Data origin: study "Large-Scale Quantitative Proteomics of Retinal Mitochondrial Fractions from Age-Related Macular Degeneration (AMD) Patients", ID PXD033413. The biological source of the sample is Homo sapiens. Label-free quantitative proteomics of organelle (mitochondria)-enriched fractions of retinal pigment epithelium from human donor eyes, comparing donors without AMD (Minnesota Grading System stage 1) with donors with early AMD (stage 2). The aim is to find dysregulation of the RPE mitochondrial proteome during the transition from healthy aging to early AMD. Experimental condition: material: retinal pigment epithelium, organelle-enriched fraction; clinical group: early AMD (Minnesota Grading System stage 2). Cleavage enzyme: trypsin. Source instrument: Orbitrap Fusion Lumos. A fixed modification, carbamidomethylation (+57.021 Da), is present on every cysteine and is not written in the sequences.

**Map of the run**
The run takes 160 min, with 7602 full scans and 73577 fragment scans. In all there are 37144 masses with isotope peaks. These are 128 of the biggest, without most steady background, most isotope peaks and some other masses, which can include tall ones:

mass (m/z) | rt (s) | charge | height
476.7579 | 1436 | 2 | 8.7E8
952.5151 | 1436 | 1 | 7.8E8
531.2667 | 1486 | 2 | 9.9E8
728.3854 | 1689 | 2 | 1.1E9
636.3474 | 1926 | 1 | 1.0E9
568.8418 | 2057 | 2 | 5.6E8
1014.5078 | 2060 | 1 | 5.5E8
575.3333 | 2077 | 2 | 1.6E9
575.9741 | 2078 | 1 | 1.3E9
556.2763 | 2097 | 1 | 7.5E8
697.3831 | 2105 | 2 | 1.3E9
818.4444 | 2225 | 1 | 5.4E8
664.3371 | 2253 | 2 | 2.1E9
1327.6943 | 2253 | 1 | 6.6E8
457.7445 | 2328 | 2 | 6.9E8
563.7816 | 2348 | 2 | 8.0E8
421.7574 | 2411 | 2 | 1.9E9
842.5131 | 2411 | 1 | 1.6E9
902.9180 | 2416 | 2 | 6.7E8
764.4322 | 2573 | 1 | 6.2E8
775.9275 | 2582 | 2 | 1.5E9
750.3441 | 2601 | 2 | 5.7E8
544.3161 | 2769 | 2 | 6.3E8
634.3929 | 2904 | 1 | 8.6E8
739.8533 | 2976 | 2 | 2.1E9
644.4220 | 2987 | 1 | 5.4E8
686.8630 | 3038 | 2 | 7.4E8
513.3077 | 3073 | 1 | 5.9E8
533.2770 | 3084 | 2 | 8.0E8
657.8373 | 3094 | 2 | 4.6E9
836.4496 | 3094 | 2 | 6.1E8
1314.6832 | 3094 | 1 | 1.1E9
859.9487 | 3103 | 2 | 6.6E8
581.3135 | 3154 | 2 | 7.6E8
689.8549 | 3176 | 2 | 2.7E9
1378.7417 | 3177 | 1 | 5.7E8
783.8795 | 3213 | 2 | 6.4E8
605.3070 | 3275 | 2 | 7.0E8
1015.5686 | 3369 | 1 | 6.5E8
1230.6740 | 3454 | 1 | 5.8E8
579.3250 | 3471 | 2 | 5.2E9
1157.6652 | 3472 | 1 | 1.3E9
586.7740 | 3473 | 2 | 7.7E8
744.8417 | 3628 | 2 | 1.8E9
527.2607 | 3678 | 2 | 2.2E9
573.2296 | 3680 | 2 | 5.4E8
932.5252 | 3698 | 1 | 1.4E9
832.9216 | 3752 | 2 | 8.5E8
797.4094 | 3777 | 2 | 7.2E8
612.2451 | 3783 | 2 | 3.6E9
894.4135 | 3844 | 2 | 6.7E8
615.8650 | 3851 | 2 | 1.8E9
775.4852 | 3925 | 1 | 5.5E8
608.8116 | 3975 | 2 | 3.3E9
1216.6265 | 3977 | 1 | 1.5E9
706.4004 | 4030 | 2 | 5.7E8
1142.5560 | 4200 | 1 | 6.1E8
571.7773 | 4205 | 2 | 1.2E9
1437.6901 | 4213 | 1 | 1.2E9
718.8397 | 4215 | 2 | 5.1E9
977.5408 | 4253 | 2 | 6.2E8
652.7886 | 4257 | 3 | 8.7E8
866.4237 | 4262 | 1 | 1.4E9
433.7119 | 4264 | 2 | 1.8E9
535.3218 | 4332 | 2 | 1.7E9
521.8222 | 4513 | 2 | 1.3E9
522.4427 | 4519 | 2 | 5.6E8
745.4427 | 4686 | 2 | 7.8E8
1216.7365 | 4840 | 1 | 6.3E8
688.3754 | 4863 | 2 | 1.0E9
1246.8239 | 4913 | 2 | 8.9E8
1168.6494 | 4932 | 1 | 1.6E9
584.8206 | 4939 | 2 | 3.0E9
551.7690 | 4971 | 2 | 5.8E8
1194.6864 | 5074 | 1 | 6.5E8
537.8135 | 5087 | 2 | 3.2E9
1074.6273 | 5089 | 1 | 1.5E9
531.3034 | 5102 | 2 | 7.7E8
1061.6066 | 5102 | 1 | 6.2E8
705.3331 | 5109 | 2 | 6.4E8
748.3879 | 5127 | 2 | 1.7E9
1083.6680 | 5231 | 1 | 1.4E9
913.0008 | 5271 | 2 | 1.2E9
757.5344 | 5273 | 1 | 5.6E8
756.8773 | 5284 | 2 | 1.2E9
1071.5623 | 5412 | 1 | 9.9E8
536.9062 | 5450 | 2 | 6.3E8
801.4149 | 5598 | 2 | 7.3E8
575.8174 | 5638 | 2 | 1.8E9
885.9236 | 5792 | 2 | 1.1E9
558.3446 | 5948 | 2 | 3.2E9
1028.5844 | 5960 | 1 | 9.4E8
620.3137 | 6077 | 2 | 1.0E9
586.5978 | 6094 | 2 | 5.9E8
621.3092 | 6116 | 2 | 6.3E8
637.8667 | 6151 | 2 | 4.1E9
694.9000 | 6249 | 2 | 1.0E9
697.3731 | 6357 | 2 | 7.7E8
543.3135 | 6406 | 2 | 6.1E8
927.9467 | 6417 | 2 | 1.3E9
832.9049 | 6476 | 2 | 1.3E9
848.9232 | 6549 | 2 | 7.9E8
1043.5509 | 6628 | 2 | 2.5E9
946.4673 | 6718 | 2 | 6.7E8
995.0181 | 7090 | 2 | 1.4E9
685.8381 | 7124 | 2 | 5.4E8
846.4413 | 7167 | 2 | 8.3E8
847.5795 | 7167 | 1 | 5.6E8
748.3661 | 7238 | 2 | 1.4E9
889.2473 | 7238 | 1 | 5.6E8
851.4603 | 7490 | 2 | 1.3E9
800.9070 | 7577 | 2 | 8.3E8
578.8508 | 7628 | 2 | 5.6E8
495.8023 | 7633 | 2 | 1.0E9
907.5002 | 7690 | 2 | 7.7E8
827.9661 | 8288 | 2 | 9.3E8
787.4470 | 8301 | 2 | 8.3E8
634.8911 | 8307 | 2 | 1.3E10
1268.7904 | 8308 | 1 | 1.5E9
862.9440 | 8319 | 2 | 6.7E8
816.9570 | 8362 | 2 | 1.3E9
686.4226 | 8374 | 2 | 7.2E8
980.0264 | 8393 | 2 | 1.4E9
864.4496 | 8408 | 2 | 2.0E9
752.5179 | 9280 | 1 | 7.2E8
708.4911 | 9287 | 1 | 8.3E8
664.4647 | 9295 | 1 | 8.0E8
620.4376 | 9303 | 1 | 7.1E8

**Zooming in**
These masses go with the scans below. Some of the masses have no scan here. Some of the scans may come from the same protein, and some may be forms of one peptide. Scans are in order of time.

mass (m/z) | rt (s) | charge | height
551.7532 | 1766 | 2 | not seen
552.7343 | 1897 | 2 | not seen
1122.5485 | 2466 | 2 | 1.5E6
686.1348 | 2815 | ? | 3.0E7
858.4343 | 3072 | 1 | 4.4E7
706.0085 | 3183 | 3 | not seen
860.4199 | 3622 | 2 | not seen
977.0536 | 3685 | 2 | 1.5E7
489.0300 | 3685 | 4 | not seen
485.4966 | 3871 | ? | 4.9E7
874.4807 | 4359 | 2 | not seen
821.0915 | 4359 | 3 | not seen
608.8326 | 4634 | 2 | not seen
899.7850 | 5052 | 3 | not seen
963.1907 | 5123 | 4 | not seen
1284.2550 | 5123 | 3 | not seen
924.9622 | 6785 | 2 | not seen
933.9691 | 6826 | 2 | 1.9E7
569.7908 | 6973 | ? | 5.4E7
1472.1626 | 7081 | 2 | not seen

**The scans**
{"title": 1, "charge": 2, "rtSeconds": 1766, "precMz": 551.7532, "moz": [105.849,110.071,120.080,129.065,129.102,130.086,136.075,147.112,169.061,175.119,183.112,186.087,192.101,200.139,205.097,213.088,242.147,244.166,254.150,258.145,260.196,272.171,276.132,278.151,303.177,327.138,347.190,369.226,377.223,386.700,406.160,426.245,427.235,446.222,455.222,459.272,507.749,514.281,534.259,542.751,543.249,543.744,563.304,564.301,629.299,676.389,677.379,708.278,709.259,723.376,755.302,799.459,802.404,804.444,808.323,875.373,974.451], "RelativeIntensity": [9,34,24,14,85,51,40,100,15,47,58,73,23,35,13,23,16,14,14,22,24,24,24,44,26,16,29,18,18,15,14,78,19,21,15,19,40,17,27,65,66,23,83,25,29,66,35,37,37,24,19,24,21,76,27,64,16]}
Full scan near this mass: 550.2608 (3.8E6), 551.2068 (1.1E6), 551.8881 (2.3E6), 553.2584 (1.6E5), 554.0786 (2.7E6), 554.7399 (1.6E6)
Peaks accounted for:
147.112,y1 +K
278.151,y2 +M
377.223,y3 +V
514.281,y4 +H
629.299,y5 +D
875.373,y7 +DM
974.451,y8 +V
129.102,y1-18
130.086,y1-17
708.278,b6-18
709.259,b6-17
808.323,b7-17
200.139,a2
542.751,parent-18(2+)
543.249,parent-17(2+)
110.071,H immonium
Ranking:
* QVDMDHVMK - firm, 99%
From: Phospholipase ABHD3 (ABHD3, Q8WU67)

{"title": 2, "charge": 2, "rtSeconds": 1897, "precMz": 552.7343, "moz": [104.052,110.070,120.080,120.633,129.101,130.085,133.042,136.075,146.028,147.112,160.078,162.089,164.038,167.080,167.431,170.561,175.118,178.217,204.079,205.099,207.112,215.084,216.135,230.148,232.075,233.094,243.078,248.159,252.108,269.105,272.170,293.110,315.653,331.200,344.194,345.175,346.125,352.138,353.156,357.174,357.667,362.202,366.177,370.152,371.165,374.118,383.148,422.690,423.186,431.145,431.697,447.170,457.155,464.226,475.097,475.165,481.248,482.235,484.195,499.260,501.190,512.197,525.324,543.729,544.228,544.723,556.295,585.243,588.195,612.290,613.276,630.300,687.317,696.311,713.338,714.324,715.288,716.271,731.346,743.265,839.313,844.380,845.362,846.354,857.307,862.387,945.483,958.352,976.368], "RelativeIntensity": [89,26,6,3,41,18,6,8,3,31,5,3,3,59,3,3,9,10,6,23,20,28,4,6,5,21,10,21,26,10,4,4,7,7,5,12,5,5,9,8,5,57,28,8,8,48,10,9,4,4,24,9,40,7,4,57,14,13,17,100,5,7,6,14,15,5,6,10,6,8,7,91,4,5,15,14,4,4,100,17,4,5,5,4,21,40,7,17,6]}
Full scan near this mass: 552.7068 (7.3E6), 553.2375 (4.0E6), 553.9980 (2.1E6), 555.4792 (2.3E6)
Peaks accounted for:
147.112,y1 +K
248.159,y2 +T
362.202,y3 +N
499.260,y4 +H
630.300,y5 +M
315.653,y5(2+)
731.346,y6 +T
366.177,y6(2+)
862.387,y7 +M
431.697,y7(2+)
243.078,b2 +[-17.0265]-QM
374.118,b3 +M
475.165,b4 +T
743.265,b6 +MH
857.307,b7 +N
958.352,b8 +T
129.101,y1-18
130.085,y1-17
230.148,y2-18
344.194,y3-18
345.175,y3-17
481.248,y4-18
482.235,y4-17
612.290,y5-18
613.276,y5-17
713.338,y6-18
714.324,y6-17
357.174,y6-18(2+)
357.667,y6-17(2+)
844.380,y7-18
845.362,y7-17
422.690,y7-18(2+)
423.186,y7-17(2+)
457.155,b4-18
588.195,b5-18
215.084,a2
346.125,a3
447.170,a4
543.729,parent-18(2+)
205.099,MT-28 internal
233.094,MT internal
252.108,HN internal
269.105,MH internal
353.156,HNT internal
370.152,TMH internal
383.148,MHN internal
484.195,TMHN internal
501.190,MTMH internal
104.052,M immonium
110.070,H immonium
544.228,parent-18(2+) 13C
Ranking:
* [-17.0265]-QMMTMHNTK - firm, 99%
From: ATP synthase F(0) complex subunit a (MT-ATP6, P00846)

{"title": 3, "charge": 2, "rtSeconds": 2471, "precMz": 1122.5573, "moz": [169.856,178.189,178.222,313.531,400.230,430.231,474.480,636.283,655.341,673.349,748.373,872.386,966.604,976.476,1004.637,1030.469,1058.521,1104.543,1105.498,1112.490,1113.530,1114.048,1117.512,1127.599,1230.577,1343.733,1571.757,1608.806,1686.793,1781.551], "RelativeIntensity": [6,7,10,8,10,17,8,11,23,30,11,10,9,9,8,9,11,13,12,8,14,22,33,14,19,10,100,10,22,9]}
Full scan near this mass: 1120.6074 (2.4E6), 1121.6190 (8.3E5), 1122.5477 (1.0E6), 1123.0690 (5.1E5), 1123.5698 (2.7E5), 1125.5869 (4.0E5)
Peaks accounted for:
636.283,y6
1030.469,y10
1117.512,y11 +S
1230.577,y12 +L
1571.757,y15 +PML
1686.793,y16 +D
1058.521,y20(2+)
430.231,b4
673.349,b6 +KD
1127.599,b10
655.341,b6-18
1114.048,parent-17(2+)
Ranking:
* KSVDKDPMLLSGTHVMEGSGR - good, 90%
From: Plasma membrane calcium-transporting ATPase 2 (ATP2B2, Q01814)

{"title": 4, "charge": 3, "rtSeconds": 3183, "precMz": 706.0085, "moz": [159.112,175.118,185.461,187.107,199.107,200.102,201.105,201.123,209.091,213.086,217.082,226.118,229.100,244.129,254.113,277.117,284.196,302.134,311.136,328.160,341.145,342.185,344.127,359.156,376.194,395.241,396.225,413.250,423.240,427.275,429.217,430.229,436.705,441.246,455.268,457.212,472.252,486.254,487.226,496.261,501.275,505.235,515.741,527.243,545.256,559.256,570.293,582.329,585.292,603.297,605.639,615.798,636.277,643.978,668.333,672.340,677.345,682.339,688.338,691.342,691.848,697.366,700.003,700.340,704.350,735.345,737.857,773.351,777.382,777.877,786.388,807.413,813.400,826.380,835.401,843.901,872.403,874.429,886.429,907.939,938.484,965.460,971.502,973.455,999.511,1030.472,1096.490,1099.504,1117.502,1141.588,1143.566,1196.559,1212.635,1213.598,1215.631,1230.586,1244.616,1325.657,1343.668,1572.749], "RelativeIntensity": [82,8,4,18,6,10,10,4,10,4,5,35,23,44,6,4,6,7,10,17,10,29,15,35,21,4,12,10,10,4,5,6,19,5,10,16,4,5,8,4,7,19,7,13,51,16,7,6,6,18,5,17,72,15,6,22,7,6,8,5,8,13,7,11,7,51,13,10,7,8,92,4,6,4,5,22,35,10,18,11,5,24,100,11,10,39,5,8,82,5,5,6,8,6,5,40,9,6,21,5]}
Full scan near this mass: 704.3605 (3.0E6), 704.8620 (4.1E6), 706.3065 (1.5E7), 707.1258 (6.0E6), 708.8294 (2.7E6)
Relative to scan 3, this peptide measures about 128.10 Da lighter. The peaks in common include scan 3's y6, y10, y11 and y12. Moved by the same mass: scan 3's b4 to 302.134 (b3 here), b6 to 545.256 (b5 here), b10 to 999.511 (b9 here).
Peaks accounted for:
175.118,y1 +R
376.194,y4 +GSG
505.235,y5 +E
636.277,y6 +M
735.345,y7 +V
872.403,y8 +H
436.705,y8(2+)
973.455,y9 +T
487.226,y9(2+)
1030.472,y10 +G
515.741,y10(2+)
1117.502,y11 +S
559.256,y11(2+)
1230.586,y12 +L
615.798,y12(2+)
1343.668,y13 +L
672.340,y13(2+)
737.857,y14(2+) +M
786.388,y15(2+) +P
843.901,y16(2+) +D
907.939,y17(2+) +K
965.460,y18(2+) +D
643.978,y18(3+)
187.107,b2 +SV
302.134,b3 +D
430.229,b4 +K
545.256,b5 +D
773.351,b7 +PM
886.429,b8 +L
999.511,b9 +L
1143.566,b11 +SG
1244.616,b12 +T
691.342,b13(2+) +H
1099.504,y11-18
1325.657,y13-18
777.382,y15-18(2+)
777.877,y15-17(2+)
527.243,b5-18
682.339,b13-18(2+)
159.112,a2
700.003,parent-18(3+)
700.340,parent-17(3+)
201.105,PM-28 internal
201.123,LS internal
213.086,DP internal
229.100,PM internal
244.129,DK internal
342.185,PML internal
344.127,DPM internal
359.156,DKD internal
455.268,PMLL internal
457.212,DPML internal
691.848,b13(2+) 13C
Ranking:
* SVDKDPMLLSGTHVMEGSGR - firm, 99%
From: Plasma membrane calcium-transporting ATPase 2 (ATP2B2, Q01814)
Another precursor seems to contribute: QAAGIPGITPTEEK (2+), giving b2 200.102, b4 328.160, b5 441.246, y5 603.297, y6 704.350, y9 971.502

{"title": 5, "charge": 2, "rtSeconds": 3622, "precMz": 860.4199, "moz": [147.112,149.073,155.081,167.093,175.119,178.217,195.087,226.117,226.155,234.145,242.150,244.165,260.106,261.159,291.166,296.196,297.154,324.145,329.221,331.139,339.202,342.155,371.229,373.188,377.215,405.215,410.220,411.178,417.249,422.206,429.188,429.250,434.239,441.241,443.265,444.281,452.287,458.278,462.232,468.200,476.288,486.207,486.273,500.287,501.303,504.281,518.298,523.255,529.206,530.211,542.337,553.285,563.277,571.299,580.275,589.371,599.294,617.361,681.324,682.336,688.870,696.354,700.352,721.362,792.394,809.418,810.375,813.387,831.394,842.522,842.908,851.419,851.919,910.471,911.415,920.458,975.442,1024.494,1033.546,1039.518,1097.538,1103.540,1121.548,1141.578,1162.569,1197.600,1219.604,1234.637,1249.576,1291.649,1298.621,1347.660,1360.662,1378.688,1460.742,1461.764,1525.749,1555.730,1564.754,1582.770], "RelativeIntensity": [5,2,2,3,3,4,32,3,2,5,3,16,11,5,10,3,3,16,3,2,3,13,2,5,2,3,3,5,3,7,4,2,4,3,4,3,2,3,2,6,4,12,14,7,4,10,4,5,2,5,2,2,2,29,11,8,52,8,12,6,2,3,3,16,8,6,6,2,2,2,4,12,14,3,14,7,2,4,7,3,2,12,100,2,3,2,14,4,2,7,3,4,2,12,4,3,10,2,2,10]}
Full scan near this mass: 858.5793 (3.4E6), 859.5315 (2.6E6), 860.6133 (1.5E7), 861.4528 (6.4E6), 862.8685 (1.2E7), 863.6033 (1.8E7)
Peaks accounted for:
147.112,y1 +K
234.145,y2 +S
291.166,y3 +G
422.206,y4 +M
523.255,y5 +T
580.275,y6 +G
681.324,y7 +T
810.375,y8 +E
911.415,y9 +T
1024.494,y10 +I
1121.548,y11 +P
1234.637,y12 +I
1291.649,y13 +G
1378.688,y14 +S
1525.749,y15 +F
1582.770,y16 +G
195.087,b2 +HG
342.155,b3 +F
429.188,b4 +S
486.207,b5 +G
599.294,b6 +I
696.354,b7 +P
809.418,b8 +I
405.215,b8(2+)
910.471,b9 +T
1039.518,b10 +E
1197.600,b12 +TG
1298.621,b13 +T
1103.540,y11-18
1360.662,y14-18
1564.754,y16-18
324.145,b3-18
411.178,b4-18
468.200,b5-18
1555.730,b16-18
167.093,a2
571.299,a6
851.419,parent-18(2+)
851.919,parent-17(2+)
Ranking:
* HGFSGIPITETGTMGSK - firm, 99%
From: Inosine-5'-monophosphate dehydrogenase 1 (IMPDH1, P20839)

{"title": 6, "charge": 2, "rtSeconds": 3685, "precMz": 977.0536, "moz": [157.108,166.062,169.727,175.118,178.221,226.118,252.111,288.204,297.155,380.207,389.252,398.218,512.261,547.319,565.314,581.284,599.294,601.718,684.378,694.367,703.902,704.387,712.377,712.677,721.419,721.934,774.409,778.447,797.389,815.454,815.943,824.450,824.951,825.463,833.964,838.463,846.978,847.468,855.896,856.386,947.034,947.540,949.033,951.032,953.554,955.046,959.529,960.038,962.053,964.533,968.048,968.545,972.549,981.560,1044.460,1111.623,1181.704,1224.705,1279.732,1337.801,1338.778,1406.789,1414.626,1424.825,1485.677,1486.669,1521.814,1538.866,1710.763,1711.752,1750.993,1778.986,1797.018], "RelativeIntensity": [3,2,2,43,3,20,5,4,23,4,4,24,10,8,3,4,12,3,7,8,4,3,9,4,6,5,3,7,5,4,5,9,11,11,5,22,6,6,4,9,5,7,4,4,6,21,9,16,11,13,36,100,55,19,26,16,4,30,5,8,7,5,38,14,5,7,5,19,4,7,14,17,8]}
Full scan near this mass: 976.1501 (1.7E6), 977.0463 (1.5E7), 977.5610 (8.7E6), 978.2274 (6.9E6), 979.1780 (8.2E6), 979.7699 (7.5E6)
Peaks accounted for:
175.118,y1 +R
288.204,y2 +L
389.252,y3 +T
547.319,y5 +AS
972.549,y9
721.419,y13(2+)
778.447,y14(2+) +N
846.978,y15(2+) +H
398.218,b3 +FLH
512.261,b4 +N
599.294,b5 +S
712.377,b6 +I
825.463,b7 +L
981.560,b8 +R
1406.789,b12
703.902,b12(2+)
1778.986,b16
157.108,y1-18
1111.623,y10-17
1224.705,y11-17
1337.801,y12-17
1424.825,y13-17
1538.866,y14-17
838.463,y15-17(2+)
380.207,b3-18
581.284,b5-18
694.367,b6-18
964.533,b8-17
774.409,b14-17(2+)
824.450,b15-18(2+)
824.951,b15-17(2+)
684.378,a6
1750.993,a16
968.048,parent-18(2+)
968.545,parent-17(2+)
252.111,HN internal
Ranking:
* FLHNSILRPSLQASTLR - firm, 99%
From: Glutathione hydrolase 5 proenzyme (GGT5, P36269)

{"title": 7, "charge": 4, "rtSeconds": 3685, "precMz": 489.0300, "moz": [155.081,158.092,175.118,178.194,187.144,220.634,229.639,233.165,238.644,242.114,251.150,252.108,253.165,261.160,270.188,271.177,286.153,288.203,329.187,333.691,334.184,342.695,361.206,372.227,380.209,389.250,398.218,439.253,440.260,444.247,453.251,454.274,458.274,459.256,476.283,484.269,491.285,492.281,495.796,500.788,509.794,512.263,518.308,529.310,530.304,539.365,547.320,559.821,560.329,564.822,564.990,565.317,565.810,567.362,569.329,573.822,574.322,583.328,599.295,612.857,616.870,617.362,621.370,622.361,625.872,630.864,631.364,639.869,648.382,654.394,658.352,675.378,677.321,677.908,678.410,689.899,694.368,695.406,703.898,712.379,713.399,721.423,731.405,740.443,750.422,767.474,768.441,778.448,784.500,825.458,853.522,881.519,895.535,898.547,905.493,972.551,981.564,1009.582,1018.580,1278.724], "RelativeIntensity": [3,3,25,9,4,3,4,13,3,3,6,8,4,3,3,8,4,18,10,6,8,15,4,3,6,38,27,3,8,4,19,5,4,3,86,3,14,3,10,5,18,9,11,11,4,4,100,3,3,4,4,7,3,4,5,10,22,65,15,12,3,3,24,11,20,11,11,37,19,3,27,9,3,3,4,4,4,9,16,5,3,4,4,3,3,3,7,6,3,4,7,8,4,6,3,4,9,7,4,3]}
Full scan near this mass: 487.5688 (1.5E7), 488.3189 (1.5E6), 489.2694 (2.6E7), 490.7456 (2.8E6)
Same neutral mass as scan 6, at another charge and at about the same time. Recurring here: that scan's b12(2+), y1, y2, y3, y5, y9, y13(2+) and y14(2+).
Peaks accounted for:
175.118,y1 +R
288.203,y2 +L
389.250,y3 +T
476.283,y4 +S
238.644,y4(2+)
547.320,y5 +A
675.378,y6 +Q
972.551,y9 +PSL
564.822,y10(2+) +R
621.370,y11(2+) +L
677.908,y12(2+) +I
721.423,y13(2+) +S
778.448,y14(2+) +N
564.990,y15(3+) +H
261.160,b2 +FL
398.218,b3 +H
512.263,b4 +N
599.295,b5 +S
712.379,b6 +I
825.458,b7 +L
981.564,b8 +R
491.285,b8(2+)
583.328,b10(2+) +PS
1278.724,b11 +L
639.869,b11(2+)
703.898,b12(2+) +Q
158.092,y1-17
271.177,y2-17
372.227,y3-17
458.274,y4-18
459.256,y4-17
229.639,y4-18(2+)
529.310,y5-18
658.352,y6-17
329.187,y6-18(2+)
612.857,y11-17(2+)
380.209,b3-18
694.368,b6-18
574.322,b10-18(2+)
630.864,b11-18(2+)
631.364,b11-17(2+)
233.165,a2
484.269,a4
251.150,LH internal
252.108,HN internal
454.274,LRPS internal
678.410,y12(2+) 13C
Ranking:
* FLHNSILRPSLQASTLR - firm, 99%
From: Glutathione hydrolase 5 proenzyme (GGT5, P36269)

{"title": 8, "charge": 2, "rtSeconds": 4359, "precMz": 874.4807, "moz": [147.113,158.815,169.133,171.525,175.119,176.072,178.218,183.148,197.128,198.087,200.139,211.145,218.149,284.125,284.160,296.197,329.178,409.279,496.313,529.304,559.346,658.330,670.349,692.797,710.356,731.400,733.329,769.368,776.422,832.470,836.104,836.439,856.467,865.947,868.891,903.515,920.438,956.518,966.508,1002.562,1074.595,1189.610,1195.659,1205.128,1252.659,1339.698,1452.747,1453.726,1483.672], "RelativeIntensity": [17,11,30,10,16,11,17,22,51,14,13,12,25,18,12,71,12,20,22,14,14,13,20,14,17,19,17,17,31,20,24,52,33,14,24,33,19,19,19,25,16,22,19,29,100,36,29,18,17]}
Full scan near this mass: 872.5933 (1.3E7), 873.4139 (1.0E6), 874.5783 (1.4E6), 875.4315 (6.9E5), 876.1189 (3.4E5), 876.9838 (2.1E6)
Peaks accounted for:
147.113,y1 +K
218.149,y2 +A
559.346,y5 +VLE
731.400,y7 +GD
1252.659,y12
1339.698,y13 +S
670.349,y13(2+)
1452.747,y14 +L
776.422,y15(2+) +V
197.128,b2 +PV
296.197,b3 +V
409.279,b4 +L
496.313,b5 +S
1074.595,b11
1189.610,b12 +D
200.139,y2-18
329.178,y3-18
169.133,a2
Ranking:
* PVVLSPSHTVGDVLEAK - firm, 99%
From: Inosine-5'-monophosphate dehydrogenase 1 (IMPDH1, P20839)

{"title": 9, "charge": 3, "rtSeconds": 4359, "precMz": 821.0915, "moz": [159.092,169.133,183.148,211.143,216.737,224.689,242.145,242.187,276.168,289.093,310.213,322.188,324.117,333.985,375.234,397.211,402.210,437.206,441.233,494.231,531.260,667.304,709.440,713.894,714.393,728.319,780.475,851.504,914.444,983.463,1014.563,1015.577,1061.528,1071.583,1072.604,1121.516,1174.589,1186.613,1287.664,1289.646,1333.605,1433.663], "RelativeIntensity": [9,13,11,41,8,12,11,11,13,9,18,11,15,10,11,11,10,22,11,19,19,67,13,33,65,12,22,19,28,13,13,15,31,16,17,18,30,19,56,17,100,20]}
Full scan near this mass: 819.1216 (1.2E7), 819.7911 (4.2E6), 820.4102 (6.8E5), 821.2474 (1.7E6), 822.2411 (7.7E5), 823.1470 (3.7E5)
Peaks accounted for:
709.440,y6
780.475,y7 +A
851.504,y8 +A
1014.563,y9 +Y
1071.583,y10 +G
1186.613,y11 +D
1287.664,y12 +T
242.187,b2 +KL
914.444,b7
1061.528,b8 +F
531.260,b8(2+)
1174.589,b9 +I
322.188,AHL internal
Ranking:
* KLQQQCQFITDGYAAHLAQLK - firm, 99%
From: Membrane-associated phosphatidylinositol transfer protein 2 (PITPNM2, Q9BZ72)
Another precursor seems to contribute: IPVPDQCTIEDTVR (2+), giving b2 211.143, b3 310.213, y3 375.234, y9 1121.516, y11 1333.605

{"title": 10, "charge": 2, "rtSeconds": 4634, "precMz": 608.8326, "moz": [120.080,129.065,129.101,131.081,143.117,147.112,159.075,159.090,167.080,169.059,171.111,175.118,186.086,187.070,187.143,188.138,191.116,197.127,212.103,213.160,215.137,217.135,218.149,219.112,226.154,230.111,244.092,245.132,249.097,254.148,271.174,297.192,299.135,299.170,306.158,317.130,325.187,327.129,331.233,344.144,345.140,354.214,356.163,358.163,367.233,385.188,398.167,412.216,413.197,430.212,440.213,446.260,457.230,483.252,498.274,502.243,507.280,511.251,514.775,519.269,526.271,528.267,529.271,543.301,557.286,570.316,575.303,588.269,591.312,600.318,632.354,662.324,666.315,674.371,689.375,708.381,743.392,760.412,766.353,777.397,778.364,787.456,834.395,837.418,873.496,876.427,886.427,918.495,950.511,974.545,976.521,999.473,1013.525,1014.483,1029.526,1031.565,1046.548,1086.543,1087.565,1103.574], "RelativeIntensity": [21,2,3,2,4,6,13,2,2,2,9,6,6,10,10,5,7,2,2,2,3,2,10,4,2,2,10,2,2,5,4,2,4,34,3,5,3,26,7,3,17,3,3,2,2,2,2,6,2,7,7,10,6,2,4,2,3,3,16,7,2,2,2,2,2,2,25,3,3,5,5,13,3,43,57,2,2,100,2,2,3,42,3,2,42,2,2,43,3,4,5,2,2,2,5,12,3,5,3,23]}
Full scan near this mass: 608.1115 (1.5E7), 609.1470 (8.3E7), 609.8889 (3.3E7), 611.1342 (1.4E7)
Peaks accounted for:
147.112,y1 +K
218.149,y2 +A
331.233,y3 +I
446.260,y4 +D
575.303,y5 +E
674.371,y6 +V
787.456,y7 +L
918.495,y8 +M
1046.548,y9 +Q
1103.574,y10 +G
171.111,b2 +LG
299.170,b3 +Q
430.212,b4 +M
543.301,b5 +L
886.427,b8 +VED
129.101,y1-18
557.286,y5-18
1029.526,y9-17
514.775,y9-18(2+)
1086.543,y10-17
526.271,b5-17
143.117,a2
271.174,a3
600.318,parent-17(2+)
344.144,VED internal
358.163,EDI internal
457.230,LVED internal
Ranking:
* LGQMLVEDIAK - firm, 99%
From: Glutathione hydrolase 5 proenzyme (GGT5, P36269)

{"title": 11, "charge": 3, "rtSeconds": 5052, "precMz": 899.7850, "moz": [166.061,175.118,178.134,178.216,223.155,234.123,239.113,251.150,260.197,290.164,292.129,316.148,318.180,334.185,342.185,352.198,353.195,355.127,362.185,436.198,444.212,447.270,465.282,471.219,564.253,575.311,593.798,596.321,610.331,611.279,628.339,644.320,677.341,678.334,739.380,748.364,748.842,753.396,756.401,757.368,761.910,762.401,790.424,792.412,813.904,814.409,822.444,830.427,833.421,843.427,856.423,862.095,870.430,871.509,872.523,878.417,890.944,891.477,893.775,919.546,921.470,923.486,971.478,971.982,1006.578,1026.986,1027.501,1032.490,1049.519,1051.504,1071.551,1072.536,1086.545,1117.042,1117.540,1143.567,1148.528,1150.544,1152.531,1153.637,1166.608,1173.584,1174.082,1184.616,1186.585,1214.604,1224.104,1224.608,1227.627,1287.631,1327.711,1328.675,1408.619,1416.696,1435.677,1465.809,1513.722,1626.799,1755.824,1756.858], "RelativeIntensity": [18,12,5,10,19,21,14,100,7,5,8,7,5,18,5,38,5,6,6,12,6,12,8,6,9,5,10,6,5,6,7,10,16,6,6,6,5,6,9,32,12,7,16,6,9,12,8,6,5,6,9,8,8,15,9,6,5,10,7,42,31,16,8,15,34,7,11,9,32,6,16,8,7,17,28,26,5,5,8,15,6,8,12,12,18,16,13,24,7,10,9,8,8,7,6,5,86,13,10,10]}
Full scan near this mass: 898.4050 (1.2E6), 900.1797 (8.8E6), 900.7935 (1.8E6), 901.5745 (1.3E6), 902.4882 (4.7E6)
Peaks accounted for:
175.118,y1 +R
436.198,y3 +TC
564.253,y4 +Q
677.341,y5 +L
790.424,y6 +L
921.470,y7 +M
1049.519,y8 +Q
1186.585,y9 +H
593.798,y9(2+)
1287.631,y10 +T
644.320,y10(2+)
1416.696,y11 +E
1513.722,y12 +P
757.368,y12(2+)
1626.799,y13 +L
813.904,y13(2+)
1755.824,y14 +E
878.417,y14(2+)
971.478,y16(2+) +SV
1117.042,y18(2+) +YQ
1173.584,y19(2+) +I
1224.104,y20(2+) +T
862.095,y21(3+) +H
251.150,b2 +LH
352.198,b3 +T
465.282,b4 +I
628.339,b5 +Y
756.401,b6 +Q
843.427,b7 +S
1071.551,b9 +VE
1184.616,b10 +L
1032.490,y8-17
748.364,y12-18(2+)
748.842,y12-17(2+)
1026.986,y17-17(2+)
334.185,b3-18
447.270,b4-18
610.331,b5-18
739.380,b6-17
1166.608,b10-18
223.155,a2
893.775,parent-18(3+)
239.113,HT internal
292.129,YQ internal
316.148,SVE internal
814.409,y13(2+) 13C
971.982,y16(2+) 13C
1117.540,y18(2+) 13C
1174.082,y19(2+) 13C
1224.608,y20(2+) 13C
Ranking:
* LHTIYQSVELPETHQMLLQTCR - firm, 99%
From: Short-chain specific acyl-CoA dehydrogenase, mitochondrial (ACADS, P16219)

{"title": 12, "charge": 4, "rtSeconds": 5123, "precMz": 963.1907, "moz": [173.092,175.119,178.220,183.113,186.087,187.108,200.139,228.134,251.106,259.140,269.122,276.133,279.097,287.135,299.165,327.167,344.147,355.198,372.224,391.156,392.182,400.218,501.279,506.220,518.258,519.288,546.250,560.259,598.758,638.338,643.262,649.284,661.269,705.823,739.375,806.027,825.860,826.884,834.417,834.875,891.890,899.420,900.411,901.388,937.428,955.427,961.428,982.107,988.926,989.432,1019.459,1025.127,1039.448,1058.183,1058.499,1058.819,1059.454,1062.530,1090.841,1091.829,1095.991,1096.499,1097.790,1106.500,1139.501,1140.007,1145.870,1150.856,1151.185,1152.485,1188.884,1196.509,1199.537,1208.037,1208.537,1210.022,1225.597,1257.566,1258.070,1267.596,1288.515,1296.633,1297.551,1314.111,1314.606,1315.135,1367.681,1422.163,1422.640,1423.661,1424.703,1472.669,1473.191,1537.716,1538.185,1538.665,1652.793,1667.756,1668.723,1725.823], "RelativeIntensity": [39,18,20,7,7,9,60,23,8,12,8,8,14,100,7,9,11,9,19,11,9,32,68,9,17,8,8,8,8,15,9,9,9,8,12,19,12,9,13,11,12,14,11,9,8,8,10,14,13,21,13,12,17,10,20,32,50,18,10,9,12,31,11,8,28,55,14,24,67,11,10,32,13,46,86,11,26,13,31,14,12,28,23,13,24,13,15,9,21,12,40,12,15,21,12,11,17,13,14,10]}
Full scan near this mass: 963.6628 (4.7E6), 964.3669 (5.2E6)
Peaks accounted for:
175.119,y1 +R
501.279,y4 +PTQ
638.338,y5 +H
739.375,y6 +T
899.420,y7 +C
1059.454,y8 +C
1196.509,y9 +H
598.758,y9(2+)
1297.551,y10 +T
649.284,y10(2+)
705.823,y11(2+) +L
1667.756,y13 +QE
891.890,y14(2+) +D
988.926,y16(2+) +GH
1039.448,y17(2+) +T
1095.991,y18(2+) +L
1139.501,y19(2+) +S
1208.037,y20(2+) +H
1257.566,y21(2+) +V
1314.111,y22(2+) +L
1422.163,y24(2+) +SE
1472.669,y25(2+) +T
982.107,y25(3+)
1025.127,y26(3+) +E
1096.499,y28(3+) +DV
1150.856,y29(3+) +Y
173.092,b2 +TA
287.135,b3 +N
400.218,b4 +L
825.860,y13-17(2+)
1199.537,y20-17(2+)
269.122,b3-18
546.250,b5-17
259.140,a3
372.224,a4
327.167,PTQ internal
344.147,DVE internal
392.182,LYD internal
989.432,y16(2+) 13C
1140.007,y19(2+) 13C
1151.185,y29(3+) 13C
1208.537,y20(2+) 13C
1258.070,y21(2+) 13C
1314.606,y22(2+) 13C
Ranking:
* TANLYDVETSELVHSLTGHDQELTHCCTHPTQR - firm, 99%
From: WD repeat-containing protein 37 (WDR37, Q9Y2I8)

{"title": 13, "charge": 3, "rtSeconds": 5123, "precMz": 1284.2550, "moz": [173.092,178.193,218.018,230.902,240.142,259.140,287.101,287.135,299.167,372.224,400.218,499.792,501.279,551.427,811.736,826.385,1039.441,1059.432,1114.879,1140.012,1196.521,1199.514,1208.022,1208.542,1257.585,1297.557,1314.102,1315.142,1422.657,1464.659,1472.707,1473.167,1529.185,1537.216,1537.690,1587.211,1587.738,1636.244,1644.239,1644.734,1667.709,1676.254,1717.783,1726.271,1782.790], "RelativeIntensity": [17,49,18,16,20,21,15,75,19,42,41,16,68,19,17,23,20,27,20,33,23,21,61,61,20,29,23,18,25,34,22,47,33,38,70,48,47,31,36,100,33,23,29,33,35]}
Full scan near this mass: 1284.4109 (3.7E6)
Peaks accounted for:
501.279,y4
1059.432,y8
1196.521,y9 +H
1297.557,y10 +T
1667.709,y13 +QEL
1782.790,y14 +D
1039.441,y17(2+) +TGH
1208.022,y20(2+) +HSL
1257.585,y21(2+) +V
1314.102,y22(2+) +L
1537.216,y26(2+)
1644.239,y28(2+) +DV
173.092,b2 +TA
287.135,b3 +N
400.218,b4 +L
1199.514,y20-17(2+)
259.140,a3
372.224,a4
1644.734,y28(2+) 13C
Ranking:
* TANLYDVETSELVHSLTGHDQELTHCCTHPTQR isolated at M+1 - fair, 75%
* TANLYDVETSELVHSLTGHDQ[+0.9840]ELTHCCTHPTQR - speculative, 10%
From: WD repeat-containing protein 37 (WDR37, Q9Y2I8)

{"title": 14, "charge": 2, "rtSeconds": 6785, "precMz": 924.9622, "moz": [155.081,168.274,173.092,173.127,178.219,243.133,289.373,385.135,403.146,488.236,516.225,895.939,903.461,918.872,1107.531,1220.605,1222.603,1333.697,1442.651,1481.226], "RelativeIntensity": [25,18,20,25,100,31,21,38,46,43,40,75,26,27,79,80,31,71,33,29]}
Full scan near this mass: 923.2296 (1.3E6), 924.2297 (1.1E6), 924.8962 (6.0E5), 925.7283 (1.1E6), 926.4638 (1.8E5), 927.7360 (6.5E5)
Peaks accounted for:
1107.531,y10
1220.605,y11 +L
1333.697,y12 +I
403.146,b4
516.225,b5 +I
385.135,b4-18
173.092,a2
488.236,a5
Ranking:
* EASDIILTD[-18.0106]DNFSSIVK - speculative, 15%
* EASDIILTDD[-18.0106]NFSSIVK - speculative, 15%
* EASDIILT[-18.0106]DDNFSSIVK - speculative, 5%
From: Plasma membrane calcium-transporting ATPase 2 (ATP2B2, Q01814), if the peptide is right

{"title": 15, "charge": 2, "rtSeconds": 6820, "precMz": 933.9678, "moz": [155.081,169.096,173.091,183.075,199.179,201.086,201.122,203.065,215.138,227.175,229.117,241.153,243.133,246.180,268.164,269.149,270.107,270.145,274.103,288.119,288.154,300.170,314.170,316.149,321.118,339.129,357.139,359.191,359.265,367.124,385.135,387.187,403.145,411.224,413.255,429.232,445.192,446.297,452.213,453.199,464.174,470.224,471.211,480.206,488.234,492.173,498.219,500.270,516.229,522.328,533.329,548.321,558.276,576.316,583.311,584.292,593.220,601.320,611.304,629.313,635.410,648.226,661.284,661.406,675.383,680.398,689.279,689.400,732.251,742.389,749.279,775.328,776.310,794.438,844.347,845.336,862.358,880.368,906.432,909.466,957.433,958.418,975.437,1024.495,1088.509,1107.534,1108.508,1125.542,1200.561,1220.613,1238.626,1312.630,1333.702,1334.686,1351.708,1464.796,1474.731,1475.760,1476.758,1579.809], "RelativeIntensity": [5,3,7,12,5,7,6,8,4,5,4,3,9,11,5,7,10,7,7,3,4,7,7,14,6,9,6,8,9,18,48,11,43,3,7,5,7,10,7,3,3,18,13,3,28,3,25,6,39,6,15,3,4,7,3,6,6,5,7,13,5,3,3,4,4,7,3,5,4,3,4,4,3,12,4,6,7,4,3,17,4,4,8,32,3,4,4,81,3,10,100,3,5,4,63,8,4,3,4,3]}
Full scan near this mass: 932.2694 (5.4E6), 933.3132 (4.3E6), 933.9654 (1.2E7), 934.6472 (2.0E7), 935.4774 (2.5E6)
Peaks accounted for:
246.180,y2 +VK
359.265,y3 +I
446.297,y4 +S
533.329,y5 +S
680.398,y6 +F
794.438,y7 +N
909.466,y8 +D
1024.495,y9 +D
1125.542,y10 +T
1238.626,y11 +L
1351.708,y12 +I
1464.796,y13 +I
1579.809,y14 +D
201.086,b2 +EA
288.119,b3 +S
403.145,b4 +D
516.229,b5 +I
629.313,b6 +I
1107.534,y10-18
1108.508,y10-17
1220.613,y11-18
1333.702,y12-18
1334.686,y12-17
183.075,b2-18
270.107,b3-18
385.135,b4-18
498.219,b5-18
611.304,b6-18
173.091,a2
488.234,a5
601.320,a6
199.179,II-28 internal
201.122,SI internal
203.065,SD internal
215.138,LT internal
227.175,II internal
229.117,DI internal
270.145,SSI-18 internal
274.103,ASD internal
288.154,SSI internal
316.149,SDI internal
387.187,ASDI internal
429.232,SDII internal
445.192,LTDD internal
464.174,DNFS internal
492.173,DDNF internal
Ranking:
* EASDIILTDDNFSSIVK - firm, 99%
From: Plasma membrane calcium-transporting ATPase 2 (ATP2B2, Q01814)

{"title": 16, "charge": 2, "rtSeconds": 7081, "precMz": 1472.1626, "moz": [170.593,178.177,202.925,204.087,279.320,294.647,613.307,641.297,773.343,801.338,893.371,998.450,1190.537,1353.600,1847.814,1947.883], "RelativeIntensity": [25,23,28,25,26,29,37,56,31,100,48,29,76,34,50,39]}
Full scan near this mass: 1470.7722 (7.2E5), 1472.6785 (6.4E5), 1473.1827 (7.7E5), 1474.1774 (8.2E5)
Peaks accounted for:
893.371,y6
1190.537,y9 +PTV
1353.600,y10 +Y
1847.814,y14
641.297,b5
801.338,b6 +C
613.307,a5
773.343,a6
Ranking:
* FLQDHCPVVTETYYPTVWCWEGR - good, 90%
From: Phospholipase ABHD3 (ABHD3, Q8WU67)

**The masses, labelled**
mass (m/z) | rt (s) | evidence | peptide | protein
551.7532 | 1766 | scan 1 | QVDMDHVMK | ABHD3
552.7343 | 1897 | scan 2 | [-17.0265]-QMMTMHNTK | MT-ATP6
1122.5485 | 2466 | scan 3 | KSVDKDPMLLSGTHVMEGSGR | ATP2B2
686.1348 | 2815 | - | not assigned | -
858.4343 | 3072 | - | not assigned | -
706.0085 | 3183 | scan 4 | SVDKDPMLLSGTHVMEGSGR | ATP2B2
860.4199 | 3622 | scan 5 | HGFSGIPITETGTMGSK | IMPDH1
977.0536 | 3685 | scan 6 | FLHNSILRPSLQASTLR | GGT5
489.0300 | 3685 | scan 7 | FLHNSILRPSLQASTLR | GGT5
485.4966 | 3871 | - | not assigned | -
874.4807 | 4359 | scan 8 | PVVLSPSHTVGDVLEAK | IMPDH1
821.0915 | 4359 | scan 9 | KLQQQCQFITDGYAAHLAQLK | PITPNM2
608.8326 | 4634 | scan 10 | LGQMLVEDIAK | GGT5
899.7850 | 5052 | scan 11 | LHTIYQSVELPETHQMLLQTCR | ACADS
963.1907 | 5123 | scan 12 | TANLYDVETSELVHSLTGHDQELTHCCTHPTQR | WDR37
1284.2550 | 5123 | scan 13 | TANLYDVETSELVHSLTGHDQELTHCCTHPTQR isolated at M+1 (uncertain) | WDR37
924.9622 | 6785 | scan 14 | EASDIILTD[-18.0106]DNFSSIVK (only a guess) | ATP2B2, if the peptide is right
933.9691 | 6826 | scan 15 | EASDIILTDDNFSSIVK | ATP2B2
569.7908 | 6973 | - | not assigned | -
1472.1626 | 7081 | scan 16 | FLQDHCPVVTETYYPTVWCWEGR | ABHD3

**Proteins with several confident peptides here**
- Scans 1 and 16: 2 peptides of Phospholipase ABHD3 (ABHD3, Q8WU67). These scans cover residues 68-90 and 289-297 of its 409 residues.
- Scans 3, 4 and 15: 3 peptides of Plasma membrane calcium-transporting ATPase 2 (ATP2B2, Q01814). These scans cover residues 250-270 and 847-863 of its 1243 residues. Scan 14 may belong here too.
- Scans 5 and 8: 2 peptides of Inosine-5'-monophosphate dehydrogenase 1 (IMPDH1, P20839). These scans cover residues 118-134 and 137-153 of its 514 residues.
- Scans 6, 7 and 10: 2 peptides of Glutathione hydrolase 5 proenzyme (GGT5, P36269). These scans cover residues 183-199 and 240-250 of its 586 residues.